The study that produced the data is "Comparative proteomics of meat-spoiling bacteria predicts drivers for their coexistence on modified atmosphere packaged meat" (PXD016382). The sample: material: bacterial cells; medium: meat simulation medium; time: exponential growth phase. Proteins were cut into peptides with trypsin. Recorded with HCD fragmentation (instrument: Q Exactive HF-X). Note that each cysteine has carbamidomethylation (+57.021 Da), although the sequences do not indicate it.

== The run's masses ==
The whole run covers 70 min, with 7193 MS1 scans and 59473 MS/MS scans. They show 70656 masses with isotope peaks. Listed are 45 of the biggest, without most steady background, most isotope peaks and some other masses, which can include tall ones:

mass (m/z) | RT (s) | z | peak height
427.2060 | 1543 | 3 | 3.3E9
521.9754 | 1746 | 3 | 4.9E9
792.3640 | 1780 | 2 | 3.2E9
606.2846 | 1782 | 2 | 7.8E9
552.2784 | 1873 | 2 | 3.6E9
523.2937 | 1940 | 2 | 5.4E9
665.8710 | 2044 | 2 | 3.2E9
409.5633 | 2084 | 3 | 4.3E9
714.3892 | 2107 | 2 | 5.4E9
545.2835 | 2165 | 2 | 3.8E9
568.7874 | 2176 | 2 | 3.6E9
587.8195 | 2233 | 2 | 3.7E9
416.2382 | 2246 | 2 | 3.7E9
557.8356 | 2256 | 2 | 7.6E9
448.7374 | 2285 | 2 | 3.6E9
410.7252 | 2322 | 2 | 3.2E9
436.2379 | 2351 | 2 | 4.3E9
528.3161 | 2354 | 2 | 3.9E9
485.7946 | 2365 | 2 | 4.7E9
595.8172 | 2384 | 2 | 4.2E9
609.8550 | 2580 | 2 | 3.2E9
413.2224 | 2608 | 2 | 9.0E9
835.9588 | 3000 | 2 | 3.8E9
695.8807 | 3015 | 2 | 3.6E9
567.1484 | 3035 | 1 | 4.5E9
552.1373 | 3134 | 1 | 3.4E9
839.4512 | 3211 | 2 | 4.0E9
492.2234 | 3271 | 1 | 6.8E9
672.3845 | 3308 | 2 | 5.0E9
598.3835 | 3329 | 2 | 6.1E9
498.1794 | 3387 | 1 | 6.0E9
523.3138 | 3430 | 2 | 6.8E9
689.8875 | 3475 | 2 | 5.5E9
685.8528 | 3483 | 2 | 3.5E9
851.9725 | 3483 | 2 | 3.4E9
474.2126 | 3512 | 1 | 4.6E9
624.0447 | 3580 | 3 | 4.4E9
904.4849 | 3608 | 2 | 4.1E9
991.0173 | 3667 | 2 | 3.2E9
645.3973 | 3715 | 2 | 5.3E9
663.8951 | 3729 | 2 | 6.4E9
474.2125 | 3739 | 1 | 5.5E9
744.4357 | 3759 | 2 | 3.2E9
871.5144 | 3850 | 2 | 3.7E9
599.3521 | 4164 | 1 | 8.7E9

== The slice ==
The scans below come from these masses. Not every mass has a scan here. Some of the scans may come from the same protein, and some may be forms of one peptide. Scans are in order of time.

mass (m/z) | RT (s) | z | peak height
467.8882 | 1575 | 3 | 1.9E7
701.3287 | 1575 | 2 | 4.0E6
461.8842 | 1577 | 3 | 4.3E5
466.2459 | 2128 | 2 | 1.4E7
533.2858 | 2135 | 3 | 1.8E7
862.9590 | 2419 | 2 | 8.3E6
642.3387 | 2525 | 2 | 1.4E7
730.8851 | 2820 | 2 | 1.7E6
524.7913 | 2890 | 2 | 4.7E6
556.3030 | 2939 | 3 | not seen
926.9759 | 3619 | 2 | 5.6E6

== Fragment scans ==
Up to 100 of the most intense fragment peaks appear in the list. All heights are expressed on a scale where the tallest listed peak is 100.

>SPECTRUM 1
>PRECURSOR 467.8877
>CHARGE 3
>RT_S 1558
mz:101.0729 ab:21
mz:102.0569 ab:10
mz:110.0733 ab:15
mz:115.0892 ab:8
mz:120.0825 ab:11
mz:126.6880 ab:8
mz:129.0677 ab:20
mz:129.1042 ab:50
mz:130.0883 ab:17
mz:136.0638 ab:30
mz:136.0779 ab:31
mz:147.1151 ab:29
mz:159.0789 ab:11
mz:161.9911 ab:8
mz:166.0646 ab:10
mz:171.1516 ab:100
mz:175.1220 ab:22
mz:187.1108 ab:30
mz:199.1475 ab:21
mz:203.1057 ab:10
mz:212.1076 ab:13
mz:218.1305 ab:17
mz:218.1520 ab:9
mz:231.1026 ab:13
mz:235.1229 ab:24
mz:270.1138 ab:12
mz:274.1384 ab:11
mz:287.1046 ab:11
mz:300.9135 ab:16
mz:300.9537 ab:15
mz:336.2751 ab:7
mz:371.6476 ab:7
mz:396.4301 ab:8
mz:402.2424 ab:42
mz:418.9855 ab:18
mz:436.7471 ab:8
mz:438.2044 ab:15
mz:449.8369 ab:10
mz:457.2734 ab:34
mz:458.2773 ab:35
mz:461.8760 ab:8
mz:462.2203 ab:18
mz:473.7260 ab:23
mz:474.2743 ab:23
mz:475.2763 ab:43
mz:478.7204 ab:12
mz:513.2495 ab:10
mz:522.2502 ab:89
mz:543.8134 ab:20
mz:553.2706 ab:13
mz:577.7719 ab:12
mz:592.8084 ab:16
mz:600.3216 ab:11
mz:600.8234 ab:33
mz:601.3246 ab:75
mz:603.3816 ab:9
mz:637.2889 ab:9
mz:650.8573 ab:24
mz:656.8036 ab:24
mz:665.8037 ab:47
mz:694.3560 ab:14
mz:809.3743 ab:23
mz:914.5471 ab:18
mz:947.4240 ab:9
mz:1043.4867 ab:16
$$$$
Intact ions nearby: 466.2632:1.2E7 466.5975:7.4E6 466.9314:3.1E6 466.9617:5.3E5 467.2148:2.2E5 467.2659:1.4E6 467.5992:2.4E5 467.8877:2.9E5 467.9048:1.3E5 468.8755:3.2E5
Fragment ions:
- a2, 101.0729
- E immonium, 102.0569
- H immonium, 110.0733
- b2, 129.0677
- y1-H2O, 129.1042
- y1-NH3, 130.0883
- Y immonium, 136.0779
- y1, 147.1151
- b3-H2O, 212.1076
- y2, 218.1520
- y4, 402.2424
- b5-H2O, 438.2044
- prec-H2O³⁺, 461.8760
- y8²⁺, 473.7260
- y9-H2O²⁺, 513.2495
- y9²⁺, 522.2502
- y10-H2O²⁺, 577.7719
- y11²⁺, 637.2889
- y12-H2O²⁺, 656.8036
- y12²⁺, 665.8037
- y6, 694.3560
- y7, 809.3743
- y9, 1043.4867
Peptide: AGTEPHDYEPSAK
Estimated confidence: almost certain
Alternatives: none found

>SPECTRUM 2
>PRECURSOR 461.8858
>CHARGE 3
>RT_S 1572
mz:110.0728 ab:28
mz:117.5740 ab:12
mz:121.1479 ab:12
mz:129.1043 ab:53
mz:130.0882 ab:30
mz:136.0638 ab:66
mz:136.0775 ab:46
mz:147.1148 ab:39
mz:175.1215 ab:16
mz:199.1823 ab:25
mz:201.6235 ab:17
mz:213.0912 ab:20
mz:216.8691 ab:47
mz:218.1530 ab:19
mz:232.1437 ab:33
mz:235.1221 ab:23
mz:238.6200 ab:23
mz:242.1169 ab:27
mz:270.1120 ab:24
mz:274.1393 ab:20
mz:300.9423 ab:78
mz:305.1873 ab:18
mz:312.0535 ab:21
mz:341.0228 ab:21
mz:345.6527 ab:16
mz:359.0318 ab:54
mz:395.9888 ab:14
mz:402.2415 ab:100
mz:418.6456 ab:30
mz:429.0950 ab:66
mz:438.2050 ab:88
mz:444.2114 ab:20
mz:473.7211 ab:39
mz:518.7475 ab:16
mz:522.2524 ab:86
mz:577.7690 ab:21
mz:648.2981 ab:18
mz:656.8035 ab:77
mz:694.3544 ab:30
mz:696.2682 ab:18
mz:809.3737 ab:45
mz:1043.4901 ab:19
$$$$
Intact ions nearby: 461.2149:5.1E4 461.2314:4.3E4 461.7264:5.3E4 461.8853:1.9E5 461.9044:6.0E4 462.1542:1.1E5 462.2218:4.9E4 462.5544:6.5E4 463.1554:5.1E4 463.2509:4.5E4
Relative to scan 1, the neutral mass is about 18.01 Da lighter. Recurring here: scan 1's y1, y2, y4, y6, y7, y8²⁺, y9 and y9²⁺. Shifted by that mass, divided by the ion's charge: scan 1's y12²⁺ to 656.8035.
Fragment ions:
- H immonium, 110.0728
- y1-H2O, 129.1043
- y1-NH3, 130.0882
- Y immonium, 136.0775
- y1, 147.1148
- y4²⁺, 201.6235
- int(TE[-18.0106]), 213.0912
- y2, 218.1530
- int(PH), 235.1221
- int(GTE[-18.0106]), 270.1120
- y3, 305.1873
- b7²⁺, 345.6527
- y4, 402.2415
- b5, 438.2050
- y8²⁺, 473.7211
- y9²⁺, 522.2524
- y10²⁺, 577.7690
- y12-NH3²⁺, 648.2981
- y12²⁺, 656.8035
- y6, 694.3544
- y7, 809.3737
- y9, 1043.4901
Peptide: AGTE[-18.0106]PHDYEPSAK
Estimated confidence: more likely than not
Alternatives: AGT[-18.0106]EPHDYEPSAK, less likely
Positional isomers that this scan does not fully resolve.

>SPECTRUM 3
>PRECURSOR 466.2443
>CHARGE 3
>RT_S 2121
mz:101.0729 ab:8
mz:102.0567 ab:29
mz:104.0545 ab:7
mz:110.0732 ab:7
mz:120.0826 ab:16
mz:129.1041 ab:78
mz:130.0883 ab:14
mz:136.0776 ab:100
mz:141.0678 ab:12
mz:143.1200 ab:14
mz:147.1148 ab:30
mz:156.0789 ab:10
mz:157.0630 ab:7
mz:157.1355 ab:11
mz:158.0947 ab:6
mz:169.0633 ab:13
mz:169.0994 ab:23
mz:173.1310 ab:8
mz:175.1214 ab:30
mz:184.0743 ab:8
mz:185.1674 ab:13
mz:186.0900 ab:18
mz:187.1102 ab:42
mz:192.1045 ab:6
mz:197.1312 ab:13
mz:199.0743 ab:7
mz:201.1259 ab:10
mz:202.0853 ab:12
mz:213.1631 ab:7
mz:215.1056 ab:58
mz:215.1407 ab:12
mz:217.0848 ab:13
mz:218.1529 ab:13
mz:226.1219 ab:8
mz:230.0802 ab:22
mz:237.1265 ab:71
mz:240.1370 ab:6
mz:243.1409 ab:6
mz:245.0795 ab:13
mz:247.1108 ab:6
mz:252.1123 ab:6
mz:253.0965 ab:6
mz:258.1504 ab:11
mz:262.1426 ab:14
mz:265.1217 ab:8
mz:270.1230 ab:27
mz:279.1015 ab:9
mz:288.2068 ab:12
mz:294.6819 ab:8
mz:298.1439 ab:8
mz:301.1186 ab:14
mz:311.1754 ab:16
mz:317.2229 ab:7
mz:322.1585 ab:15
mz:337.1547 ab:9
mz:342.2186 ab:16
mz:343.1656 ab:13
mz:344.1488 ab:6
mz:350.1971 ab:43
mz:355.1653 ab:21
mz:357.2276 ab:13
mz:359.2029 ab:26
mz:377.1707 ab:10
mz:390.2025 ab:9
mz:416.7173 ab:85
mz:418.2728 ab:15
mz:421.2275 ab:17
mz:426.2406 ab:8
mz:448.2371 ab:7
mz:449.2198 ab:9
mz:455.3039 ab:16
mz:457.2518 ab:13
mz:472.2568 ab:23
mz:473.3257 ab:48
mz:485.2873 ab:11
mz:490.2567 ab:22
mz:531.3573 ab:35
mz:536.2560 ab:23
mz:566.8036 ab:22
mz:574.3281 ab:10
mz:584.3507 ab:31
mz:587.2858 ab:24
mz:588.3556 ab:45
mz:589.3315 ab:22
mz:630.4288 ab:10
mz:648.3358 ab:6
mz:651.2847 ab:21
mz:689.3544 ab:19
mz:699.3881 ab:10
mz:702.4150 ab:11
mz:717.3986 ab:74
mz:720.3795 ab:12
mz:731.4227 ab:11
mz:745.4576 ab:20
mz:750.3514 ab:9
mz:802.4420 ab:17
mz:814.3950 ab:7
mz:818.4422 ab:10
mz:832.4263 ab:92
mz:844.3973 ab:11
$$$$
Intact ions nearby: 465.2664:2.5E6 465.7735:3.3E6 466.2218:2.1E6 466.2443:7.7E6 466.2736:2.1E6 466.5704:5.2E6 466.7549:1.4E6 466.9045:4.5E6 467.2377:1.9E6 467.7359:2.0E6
Fragment ions:
- E immonium, 102.0567
- y1-H2O, 129.1041
- y1-NH3, 130.0883
- Y immonium, 136.0776
- y1, 147.1148
- a2, 237.1265
- y4-H2O²⁺, 243.1409
- b2-H2O, 247.1108
- y2-H2O, 258.1504
- b2, 265.1217
- b5²⁺, 298.1439
- y3, 390.2025
- y10²⁺, 566.8036
- y5, 574.3281
- y11²⁺, 648.3358
- y6, 689.3544
- y7, 802.4420
Peptide: TYSDKLDALNEK
Estimated confidence: almost certain
Alternatives: none found
Probable co-eluting peptide: KNVLEYDDVM[+15.9949]R [z=3] - y1 175.1214, y2 322.1585, b3 342.2186, y3 421.2275, b4 455.3039, y4 536.2560, b5 584.3507, y5 651.2847

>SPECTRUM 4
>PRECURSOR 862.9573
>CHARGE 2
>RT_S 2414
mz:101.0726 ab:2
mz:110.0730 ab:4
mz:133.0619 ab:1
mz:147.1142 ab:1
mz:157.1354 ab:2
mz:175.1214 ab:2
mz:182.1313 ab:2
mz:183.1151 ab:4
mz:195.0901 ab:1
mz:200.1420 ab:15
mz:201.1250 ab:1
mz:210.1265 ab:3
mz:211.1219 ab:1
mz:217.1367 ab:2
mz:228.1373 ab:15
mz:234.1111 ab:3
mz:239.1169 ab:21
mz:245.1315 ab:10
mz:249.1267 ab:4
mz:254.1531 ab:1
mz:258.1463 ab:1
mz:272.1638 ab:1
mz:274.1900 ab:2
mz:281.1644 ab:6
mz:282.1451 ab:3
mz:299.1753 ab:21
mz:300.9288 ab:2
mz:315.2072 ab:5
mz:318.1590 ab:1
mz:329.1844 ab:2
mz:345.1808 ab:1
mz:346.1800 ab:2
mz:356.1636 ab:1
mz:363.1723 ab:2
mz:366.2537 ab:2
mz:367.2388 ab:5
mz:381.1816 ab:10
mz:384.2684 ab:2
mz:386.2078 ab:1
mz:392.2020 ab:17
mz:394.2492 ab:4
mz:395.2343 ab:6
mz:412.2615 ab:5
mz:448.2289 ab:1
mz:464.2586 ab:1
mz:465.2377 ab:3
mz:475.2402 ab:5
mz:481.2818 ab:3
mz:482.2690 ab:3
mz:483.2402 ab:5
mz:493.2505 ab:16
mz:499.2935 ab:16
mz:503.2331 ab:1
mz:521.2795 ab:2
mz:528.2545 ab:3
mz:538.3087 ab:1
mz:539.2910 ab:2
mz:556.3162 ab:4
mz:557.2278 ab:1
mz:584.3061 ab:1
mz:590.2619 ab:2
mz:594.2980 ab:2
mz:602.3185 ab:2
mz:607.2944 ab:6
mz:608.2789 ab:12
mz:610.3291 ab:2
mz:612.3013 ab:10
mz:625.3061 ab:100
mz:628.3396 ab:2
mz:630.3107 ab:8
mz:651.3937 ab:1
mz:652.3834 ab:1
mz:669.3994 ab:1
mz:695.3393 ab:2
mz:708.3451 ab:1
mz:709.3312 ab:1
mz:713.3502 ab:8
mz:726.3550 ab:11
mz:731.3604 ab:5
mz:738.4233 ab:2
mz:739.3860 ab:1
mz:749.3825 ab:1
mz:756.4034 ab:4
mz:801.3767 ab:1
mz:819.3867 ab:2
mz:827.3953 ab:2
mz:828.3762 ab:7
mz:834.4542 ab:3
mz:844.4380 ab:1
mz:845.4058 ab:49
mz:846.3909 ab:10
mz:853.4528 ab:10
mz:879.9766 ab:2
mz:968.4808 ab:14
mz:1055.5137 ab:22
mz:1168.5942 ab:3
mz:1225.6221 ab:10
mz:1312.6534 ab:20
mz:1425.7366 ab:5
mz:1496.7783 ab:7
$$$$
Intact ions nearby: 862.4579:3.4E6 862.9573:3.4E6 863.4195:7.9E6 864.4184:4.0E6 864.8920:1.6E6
Fragment ions:
- a1, 101.0726
- y1, 147.1142
- a2, 200.1420
- y2-NH3, 201.1250
- b2-H2O, 210.1265
- b2, 228.1373
- int(AIS-H2O), 254.1531
- int(ISG), 258.1463
- int(AIS), 272.1638
- b3-H2O, 281.1644
- b3-NH3, 282.1451
- b3, 299.1753
- y3, 315.2072
- int(AISG), 329.1844
- int(SGIS), 345.1808
- a4, 384.2684
- b4-H2O, 394.2492
- b4-NH3, 395.2343
- b4, 412.2615
- b5-H2O, 481.2818
- b5-NH3, 482.2690
- b5, 499.2935
- b6-H2O, 538.3087
- b6-NH3, 539.2910
- b6, 556.3162
- y6-H2O, 610.3291
- y6, 628.3396
- b7-H2O, 651.3937
- b7, 669.3994
- b8-H2O, 738.4233
- y7, 756.4034
- prec-H2O²⁺, 853.4528
- y9, 968.4808
- y10, 1055.5137
- y11, 1168.5942
- b12, 1225.6221
- y13, 1312.6534
- y14, 1425.7366
- y15, 1496.7783
Peptide: QVAISGISPDQEPSPAK with an M+1 precursor
Estimated confidence: almost certain
Alternatives: none found

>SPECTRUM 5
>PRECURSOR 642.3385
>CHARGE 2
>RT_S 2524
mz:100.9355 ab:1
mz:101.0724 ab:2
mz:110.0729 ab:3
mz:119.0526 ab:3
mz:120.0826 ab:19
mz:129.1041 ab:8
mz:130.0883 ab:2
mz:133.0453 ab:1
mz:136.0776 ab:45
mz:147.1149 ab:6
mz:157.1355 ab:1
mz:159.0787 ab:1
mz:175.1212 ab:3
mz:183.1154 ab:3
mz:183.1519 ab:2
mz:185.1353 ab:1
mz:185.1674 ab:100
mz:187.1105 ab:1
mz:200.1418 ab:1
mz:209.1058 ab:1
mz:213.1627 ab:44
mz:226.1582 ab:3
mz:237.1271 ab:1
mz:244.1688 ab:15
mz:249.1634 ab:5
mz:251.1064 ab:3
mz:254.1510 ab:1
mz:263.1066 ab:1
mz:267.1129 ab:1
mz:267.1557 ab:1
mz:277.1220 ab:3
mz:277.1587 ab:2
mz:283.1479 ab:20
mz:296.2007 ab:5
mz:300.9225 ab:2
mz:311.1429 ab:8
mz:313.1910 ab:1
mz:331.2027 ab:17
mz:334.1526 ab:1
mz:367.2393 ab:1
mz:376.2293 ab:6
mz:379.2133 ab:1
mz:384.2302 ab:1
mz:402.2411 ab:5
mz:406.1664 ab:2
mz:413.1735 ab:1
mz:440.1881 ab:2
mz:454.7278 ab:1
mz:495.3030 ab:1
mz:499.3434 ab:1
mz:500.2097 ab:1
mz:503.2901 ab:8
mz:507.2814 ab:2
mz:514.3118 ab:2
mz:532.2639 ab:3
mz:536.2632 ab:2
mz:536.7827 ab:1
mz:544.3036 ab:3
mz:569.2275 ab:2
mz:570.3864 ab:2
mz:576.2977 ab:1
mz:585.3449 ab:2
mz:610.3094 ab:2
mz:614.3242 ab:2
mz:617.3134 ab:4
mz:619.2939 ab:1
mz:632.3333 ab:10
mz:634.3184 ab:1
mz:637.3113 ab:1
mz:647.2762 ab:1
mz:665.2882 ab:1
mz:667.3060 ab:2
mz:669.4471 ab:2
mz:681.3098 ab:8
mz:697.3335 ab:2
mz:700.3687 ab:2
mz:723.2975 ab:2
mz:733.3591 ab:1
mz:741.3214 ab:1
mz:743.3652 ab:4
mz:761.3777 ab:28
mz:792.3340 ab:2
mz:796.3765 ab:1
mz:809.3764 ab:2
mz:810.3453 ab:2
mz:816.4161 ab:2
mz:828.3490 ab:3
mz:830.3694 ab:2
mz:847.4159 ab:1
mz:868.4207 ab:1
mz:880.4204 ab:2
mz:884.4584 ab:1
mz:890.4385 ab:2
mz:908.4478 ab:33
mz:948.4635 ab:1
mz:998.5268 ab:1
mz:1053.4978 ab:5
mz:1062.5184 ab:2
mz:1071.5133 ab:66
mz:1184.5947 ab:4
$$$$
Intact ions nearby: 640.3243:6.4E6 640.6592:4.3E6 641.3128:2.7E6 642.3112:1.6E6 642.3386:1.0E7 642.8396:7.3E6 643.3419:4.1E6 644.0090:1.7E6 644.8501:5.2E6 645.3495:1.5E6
Fragment ions:
- F immonium, 120.0826
- y1-H2O, 129.1041
- y1-NH3, 130.0883
- Y immonium, 136.0776
- y1, 147.1149
- int(AS), 159.0787
- a2, 185.1674
- b2, 213.1627
- y2-H2O, 226.1582
- y2, 244.1688
- int(IY-CO), 249.1634
- int(FE), 277.1220
- int(IY), 277.1587
- int(YF-CO), 283.1479
- int(YF), 311.1429
- y3-H2O, 313.1910
- y3, 331.2027
- b3, 376.2293
- y4-H2O, 384.2302
- y4, 402.2411
- int(FEE), 406.1664
- int(YFE), 440.1881
- y8²⁺, 454.7278
- y5, 503.2901
- y9²⁺, 536.2632
- y6-H2O, 614.3242
- y6, 632.3333
- y7-H2O, 743.3652
- y7, 761.3777
- y8-H2O, 890.4385
- y8, 908.4478
- y9-H2O, 1053.4978
- y9, 1071.5133
- y10, 1184.5947
Peptide: VIYFEETASPK
Estimated confidence: almost certain
Alternatives: none found

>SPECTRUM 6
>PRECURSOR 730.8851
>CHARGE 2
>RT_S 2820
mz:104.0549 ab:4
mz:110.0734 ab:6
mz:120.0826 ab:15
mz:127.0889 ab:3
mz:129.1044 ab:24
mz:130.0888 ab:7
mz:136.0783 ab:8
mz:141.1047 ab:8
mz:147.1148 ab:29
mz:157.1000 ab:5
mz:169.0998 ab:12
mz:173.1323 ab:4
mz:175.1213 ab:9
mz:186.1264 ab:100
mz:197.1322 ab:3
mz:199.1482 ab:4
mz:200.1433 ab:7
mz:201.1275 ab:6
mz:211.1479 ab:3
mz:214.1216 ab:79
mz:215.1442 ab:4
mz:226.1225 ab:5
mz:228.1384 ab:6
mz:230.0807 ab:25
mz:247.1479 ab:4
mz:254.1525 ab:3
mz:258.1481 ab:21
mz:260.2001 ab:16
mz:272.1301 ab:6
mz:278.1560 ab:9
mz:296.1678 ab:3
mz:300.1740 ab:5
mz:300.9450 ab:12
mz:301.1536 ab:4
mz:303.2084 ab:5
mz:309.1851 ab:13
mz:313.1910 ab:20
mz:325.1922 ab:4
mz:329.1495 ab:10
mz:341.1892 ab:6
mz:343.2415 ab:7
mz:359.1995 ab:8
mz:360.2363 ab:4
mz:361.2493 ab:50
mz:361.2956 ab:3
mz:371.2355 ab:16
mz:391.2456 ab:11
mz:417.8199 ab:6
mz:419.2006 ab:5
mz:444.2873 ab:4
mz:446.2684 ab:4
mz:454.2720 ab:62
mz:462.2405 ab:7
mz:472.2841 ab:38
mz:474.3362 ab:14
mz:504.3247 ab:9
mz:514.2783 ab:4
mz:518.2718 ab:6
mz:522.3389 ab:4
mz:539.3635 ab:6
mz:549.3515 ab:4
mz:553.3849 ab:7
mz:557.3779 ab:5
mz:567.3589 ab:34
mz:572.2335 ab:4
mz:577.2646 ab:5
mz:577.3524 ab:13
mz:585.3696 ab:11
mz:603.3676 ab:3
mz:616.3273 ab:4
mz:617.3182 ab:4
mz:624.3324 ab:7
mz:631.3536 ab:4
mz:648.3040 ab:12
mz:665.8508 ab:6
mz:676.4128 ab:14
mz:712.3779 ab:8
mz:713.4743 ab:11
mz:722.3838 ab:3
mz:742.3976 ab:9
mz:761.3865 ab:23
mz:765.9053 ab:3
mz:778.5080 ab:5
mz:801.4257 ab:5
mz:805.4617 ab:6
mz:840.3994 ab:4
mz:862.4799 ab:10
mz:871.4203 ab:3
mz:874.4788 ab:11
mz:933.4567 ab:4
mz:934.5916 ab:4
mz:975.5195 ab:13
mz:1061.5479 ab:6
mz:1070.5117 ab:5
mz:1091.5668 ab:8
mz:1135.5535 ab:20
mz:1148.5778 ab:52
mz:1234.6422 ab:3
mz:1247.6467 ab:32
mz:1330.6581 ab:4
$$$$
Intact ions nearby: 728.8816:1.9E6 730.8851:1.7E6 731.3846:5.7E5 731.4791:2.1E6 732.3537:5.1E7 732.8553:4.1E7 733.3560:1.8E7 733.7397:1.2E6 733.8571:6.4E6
Fragment ions:
- M immonium, 104.0549
- y1-H2O, 129.1044
- y1-NH3, 130.0888
- y1, 147.1148
- a2, 186.1264
- b2, 214.1216
- int(VGD), 272.1301
- y2, 278.1560
- b3-NH3, 296.1678
- b3, 313.1910
- y3, 391.2456
- y12²⁺, 624.3324
- y6, 676.4128
- y7, 805.4617
- y8, 862.4799
- y11, 1148.5778
- y12, 1247.6467
Peptide: NVVGDNGEVSVLMK
Estimated confidence: almost certain
Alternatives: none found

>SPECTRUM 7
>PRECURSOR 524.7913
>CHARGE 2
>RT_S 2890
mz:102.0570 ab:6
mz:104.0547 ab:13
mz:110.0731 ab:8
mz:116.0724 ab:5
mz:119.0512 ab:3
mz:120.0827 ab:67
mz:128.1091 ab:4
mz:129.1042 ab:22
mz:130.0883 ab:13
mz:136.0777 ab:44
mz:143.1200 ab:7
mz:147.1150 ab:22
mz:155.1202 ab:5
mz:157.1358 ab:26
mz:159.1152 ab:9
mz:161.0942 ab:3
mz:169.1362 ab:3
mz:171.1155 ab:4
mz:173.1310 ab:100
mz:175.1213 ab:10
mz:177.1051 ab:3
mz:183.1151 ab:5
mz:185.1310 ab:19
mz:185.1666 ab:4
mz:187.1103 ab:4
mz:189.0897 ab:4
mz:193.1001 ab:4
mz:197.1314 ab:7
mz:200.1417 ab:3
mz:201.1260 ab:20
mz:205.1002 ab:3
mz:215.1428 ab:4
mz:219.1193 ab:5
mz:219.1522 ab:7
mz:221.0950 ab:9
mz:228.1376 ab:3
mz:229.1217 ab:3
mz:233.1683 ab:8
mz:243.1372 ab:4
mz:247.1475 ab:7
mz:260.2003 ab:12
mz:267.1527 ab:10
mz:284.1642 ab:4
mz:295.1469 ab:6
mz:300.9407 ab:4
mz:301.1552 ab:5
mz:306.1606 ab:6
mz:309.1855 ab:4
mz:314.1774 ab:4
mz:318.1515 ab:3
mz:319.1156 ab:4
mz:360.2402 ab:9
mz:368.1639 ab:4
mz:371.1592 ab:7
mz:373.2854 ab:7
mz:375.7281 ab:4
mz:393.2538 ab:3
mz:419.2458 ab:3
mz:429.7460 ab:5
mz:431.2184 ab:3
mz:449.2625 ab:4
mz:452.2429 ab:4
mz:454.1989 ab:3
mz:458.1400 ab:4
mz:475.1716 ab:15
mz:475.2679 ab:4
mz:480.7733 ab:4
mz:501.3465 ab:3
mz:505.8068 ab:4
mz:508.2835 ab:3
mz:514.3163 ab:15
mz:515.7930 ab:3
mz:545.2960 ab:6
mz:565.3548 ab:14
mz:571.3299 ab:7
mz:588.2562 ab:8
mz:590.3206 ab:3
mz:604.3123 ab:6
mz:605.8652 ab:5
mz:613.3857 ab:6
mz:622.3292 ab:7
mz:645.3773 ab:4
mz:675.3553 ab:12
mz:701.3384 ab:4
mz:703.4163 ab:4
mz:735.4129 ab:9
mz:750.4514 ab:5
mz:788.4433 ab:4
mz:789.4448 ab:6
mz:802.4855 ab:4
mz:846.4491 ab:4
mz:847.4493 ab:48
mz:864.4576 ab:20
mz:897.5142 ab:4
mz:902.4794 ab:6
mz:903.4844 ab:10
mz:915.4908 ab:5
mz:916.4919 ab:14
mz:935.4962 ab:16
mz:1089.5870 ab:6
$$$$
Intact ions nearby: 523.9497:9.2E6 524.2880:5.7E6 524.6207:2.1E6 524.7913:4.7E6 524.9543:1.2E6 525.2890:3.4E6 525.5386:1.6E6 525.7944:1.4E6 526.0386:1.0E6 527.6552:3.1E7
Fragment ions:
- E immonium, 102.0570
- F immonium, 120.0827
- y1-H2O, 129.1042
- y1-NH3, 130.0883
- y1, 147.1150
- a2, 157.1358
- b2, 185.1310
- b3, 314.1774
- y3, 393.2538
- y4, 508.2835
- prec-H2O²⁺, 515.7930
- y5-H2O, 604.3123
- y5, 622.3292
- y6, 735.4129
- y7-H2O, 846.4491
- y7, 864.4576
- b8, 902.4794
- y8, 935.4962
Peptide: LAELNDFVK
Estimated confidence: highly likely
Alternatives: none found
Probable co-eluting peptide: YGFISVNLAEDGKR [z=3] - y1 175.1213, b2 221.0950, y3 360.2402, b3 368.1639, y4 475.2679, y6 675.3553

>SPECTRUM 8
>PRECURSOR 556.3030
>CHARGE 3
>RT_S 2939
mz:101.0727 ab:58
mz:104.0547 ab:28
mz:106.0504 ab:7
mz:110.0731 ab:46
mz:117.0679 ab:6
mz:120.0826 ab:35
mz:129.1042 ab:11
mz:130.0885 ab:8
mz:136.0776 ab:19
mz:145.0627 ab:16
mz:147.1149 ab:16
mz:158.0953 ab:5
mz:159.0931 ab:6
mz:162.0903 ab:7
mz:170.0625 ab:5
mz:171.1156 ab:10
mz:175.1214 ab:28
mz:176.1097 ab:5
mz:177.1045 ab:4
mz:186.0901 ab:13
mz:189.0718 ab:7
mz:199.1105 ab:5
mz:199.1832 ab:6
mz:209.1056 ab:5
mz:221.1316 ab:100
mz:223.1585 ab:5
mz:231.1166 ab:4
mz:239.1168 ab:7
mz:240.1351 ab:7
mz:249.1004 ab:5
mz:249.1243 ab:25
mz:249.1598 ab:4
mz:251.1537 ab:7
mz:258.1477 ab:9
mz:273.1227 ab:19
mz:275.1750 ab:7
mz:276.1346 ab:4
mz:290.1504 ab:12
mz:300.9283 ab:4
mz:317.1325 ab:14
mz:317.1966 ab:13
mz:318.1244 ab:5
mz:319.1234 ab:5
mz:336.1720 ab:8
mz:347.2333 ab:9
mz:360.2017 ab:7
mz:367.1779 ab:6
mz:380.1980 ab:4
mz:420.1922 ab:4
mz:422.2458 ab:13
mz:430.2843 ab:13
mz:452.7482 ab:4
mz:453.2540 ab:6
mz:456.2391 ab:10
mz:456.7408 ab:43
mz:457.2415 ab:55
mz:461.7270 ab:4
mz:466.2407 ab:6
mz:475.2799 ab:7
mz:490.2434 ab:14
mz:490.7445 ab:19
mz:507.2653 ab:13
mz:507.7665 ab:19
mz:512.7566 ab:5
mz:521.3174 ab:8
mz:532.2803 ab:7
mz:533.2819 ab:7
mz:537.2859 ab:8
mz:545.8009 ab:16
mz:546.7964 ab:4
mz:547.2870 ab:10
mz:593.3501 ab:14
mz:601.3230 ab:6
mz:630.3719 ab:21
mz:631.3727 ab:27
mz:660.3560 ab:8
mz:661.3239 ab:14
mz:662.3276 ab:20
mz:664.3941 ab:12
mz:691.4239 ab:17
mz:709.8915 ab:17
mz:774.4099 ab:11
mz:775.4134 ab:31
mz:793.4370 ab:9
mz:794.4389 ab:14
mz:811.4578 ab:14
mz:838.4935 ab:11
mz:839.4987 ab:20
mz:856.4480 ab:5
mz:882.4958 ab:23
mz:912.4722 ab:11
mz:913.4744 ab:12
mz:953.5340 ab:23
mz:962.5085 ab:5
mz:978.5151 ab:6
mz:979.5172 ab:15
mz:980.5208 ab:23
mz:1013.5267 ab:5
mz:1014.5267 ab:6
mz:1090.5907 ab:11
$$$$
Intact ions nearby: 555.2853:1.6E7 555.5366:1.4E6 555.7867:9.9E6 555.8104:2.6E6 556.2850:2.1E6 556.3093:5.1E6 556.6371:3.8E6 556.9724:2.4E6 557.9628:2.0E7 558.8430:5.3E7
Fragment ions:
- Q immonium, 101.0727
- H immonium, 110.0731
- F immonium, 120.0826
- Y immonium, 136.0776
- y1-NH3, 158.0953
- y1, 175.1214
- a2, 221.1316
- b2-H2O, 231.1166
- b2, 249.1243
- y3, 317.1966
- int(TQH), 367.1779
- y4, 430.2843
- y10-NH3²⁺, 537.2859
- y10²⁺, 545.8009
- y5, 593.3501
- y11-NH3²⁺, 601.3230
- y12²⁺, 660.3560
- y13²⁺, 709.8915
- y7, 811.4578
- b8, 856.4480
- y8, 882.4958
- y9, 953.5340
- y10, 1090.5907
Peptide: TFVTQHAAFAYLAAR
Estimated confidence: almost certain
Alternatives: none found

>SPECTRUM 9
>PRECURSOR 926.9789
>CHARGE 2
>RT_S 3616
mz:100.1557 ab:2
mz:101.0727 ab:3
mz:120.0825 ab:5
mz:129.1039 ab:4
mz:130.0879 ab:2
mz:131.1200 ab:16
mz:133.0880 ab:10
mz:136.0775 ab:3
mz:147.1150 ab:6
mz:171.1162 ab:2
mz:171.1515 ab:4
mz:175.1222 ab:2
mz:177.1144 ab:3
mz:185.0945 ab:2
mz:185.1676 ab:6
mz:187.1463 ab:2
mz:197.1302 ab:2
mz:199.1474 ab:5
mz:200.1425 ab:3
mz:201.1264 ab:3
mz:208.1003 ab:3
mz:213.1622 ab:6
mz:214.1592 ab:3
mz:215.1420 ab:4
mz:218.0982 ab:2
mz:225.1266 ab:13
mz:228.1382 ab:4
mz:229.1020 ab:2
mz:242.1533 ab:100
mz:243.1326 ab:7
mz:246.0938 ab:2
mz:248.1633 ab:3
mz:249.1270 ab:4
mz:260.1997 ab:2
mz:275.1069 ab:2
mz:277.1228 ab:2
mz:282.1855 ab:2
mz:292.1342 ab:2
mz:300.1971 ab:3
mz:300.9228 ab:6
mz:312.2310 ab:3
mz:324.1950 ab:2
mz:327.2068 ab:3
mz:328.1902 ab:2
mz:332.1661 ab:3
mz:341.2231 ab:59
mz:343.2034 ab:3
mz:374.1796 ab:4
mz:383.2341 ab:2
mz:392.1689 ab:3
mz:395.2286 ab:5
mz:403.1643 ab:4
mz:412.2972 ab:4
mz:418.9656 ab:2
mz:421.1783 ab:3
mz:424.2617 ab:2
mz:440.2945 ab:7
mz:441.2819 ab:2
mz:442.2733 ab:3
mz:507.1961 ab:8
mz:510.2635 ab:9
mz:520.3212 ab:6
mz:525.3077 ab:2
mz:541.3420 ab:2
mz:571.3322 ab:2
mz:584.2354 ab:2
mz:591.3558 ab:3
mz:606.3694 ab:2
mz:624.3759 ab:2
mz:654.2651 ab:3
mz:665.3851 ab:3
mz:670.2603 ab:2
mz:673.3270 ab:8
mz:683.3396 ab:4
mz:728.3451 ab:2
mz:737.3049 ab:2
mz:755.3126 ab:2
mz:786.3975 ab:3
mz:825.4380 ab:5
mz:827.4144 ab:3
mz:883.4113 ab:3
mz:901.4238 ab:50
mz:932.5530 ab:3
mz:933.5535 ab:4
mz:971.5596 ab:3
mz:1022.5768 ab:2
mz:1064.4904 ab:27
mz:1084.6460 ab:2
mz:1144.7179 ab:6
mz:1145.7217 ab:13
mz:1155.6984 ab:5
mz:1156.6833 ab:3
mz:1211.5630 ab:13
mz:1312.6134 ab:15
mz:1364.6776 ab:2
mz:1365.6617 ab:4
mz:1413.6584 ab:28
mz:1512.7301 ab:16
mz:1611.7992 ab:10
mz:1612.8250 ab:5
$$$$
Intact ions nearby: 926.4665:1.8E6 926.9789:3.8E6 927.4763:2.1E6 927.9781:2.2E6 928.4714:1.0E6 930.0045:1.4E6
Fragment ions:
- Q immonium, 101.0727
- F immonium, 120.0825
- y1-H2O, 129.1039
- y1-NH3, 130.0879
- Y immonium, 136.0775
- y1, 147.1150
- int(VV-CO), 171.1515
- int(VV), 199.1474
- int(QV-CO), 200.1425
- int(VT), 201.1264
- a2, 214.1592
- b2-NH3, 225.1266
- int(QV), 228.1382
- int(PM), 229.1020
- b2, 242.1533
- y2, 248.1633
- int(TF), 249.1270
- int(VVT-H2O), 282.1855
- int(VVT), 300.1971
- b3-NH3, 324.1950
- int(QVV), 327.2068
- b3, 341.2231
- int(YPM), 392.1689
- a4, 412.2972
- b4, 440.2945
- int(PMYD), 507.1961
- y4, 510.2635
- b5, 541.3420
- b6-H2O, 624.3759
- int(PMYDF), 654.2651
- y5, 673.3270
- int(PMYDFT), 755.3126
- y7-H2O, 883.4113
- y7, 901.4238
- y8, 1064.4904
- y9, 1211.5630
- y10, 1312.6134
- y11, 1413.6584
- y12, 1512.7301
- y13, 1611.7992
Peptide: LQVVTTFYPMYDFTK
Estimated confidence: almost certain
Alternatives: none found

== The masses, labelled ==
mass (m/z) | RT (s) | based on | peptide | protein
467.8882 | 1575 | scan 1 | AGTEPHDYEPSAK | Zinc ABC transporter substrate-binding protein (A0A2R8A3X9)
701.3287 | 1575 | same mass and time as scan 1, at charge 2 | AGTEPHDYEPSAK | Zinc ABC transporter substrate-binding protein (A0A2R8A3X9)
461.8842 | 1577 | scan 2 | AGTE[-18.0106]PHDYEPSAK (site uncertain) | Zinc ABC transporter substrate-binding protein (A0A2R8A3X9)
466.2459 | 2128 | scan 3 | TYSDKLDALNEK | Zinc ABC transporter substrate-binding protein (A0A2R8A3X9)
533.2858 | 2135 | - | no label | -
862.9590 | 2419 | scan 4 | QVAISGISPDQEPSPAK with an M+1 precursor | Zinc ABC transporter substrate-binding protein (A0A2R8A3X9)
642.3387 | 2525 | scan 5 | VIYFEETASPK | Zinc ABC transporter substrate-binding protein (A0A2R8A3X9)
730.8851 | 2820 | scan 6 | NVVGDNGEVSVLMK | Zinc ABC transporter substrate-binding protein (A0A2R8A3X9)
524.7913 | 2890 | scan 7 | LAELNDFVK | Zinc ABC transporter substrate-binding protein (A0A2R8A3X9)
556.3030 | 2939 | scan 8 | TFVTQHAAFAYLAAR | Zinc ABC transporter substrate-binding protein (A0A2R8A3X9)
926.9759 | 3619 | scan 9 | LQVVTTFYPMYDFTK | Zinc ABC transporter substrate-binding protein (A0A2R8A3X9)

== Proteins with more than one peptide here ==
- Scans 1, 2, 3, 4, 5, 6, 7, 8 and 9: 8 peptides of Zinc ABC transporter substrate-binding protein (CKN69_09115, A0A2R8A3X9). These scans cover residues 35-76, 181-192, 204-218, 223-248 and 254-264 of its 313 residues.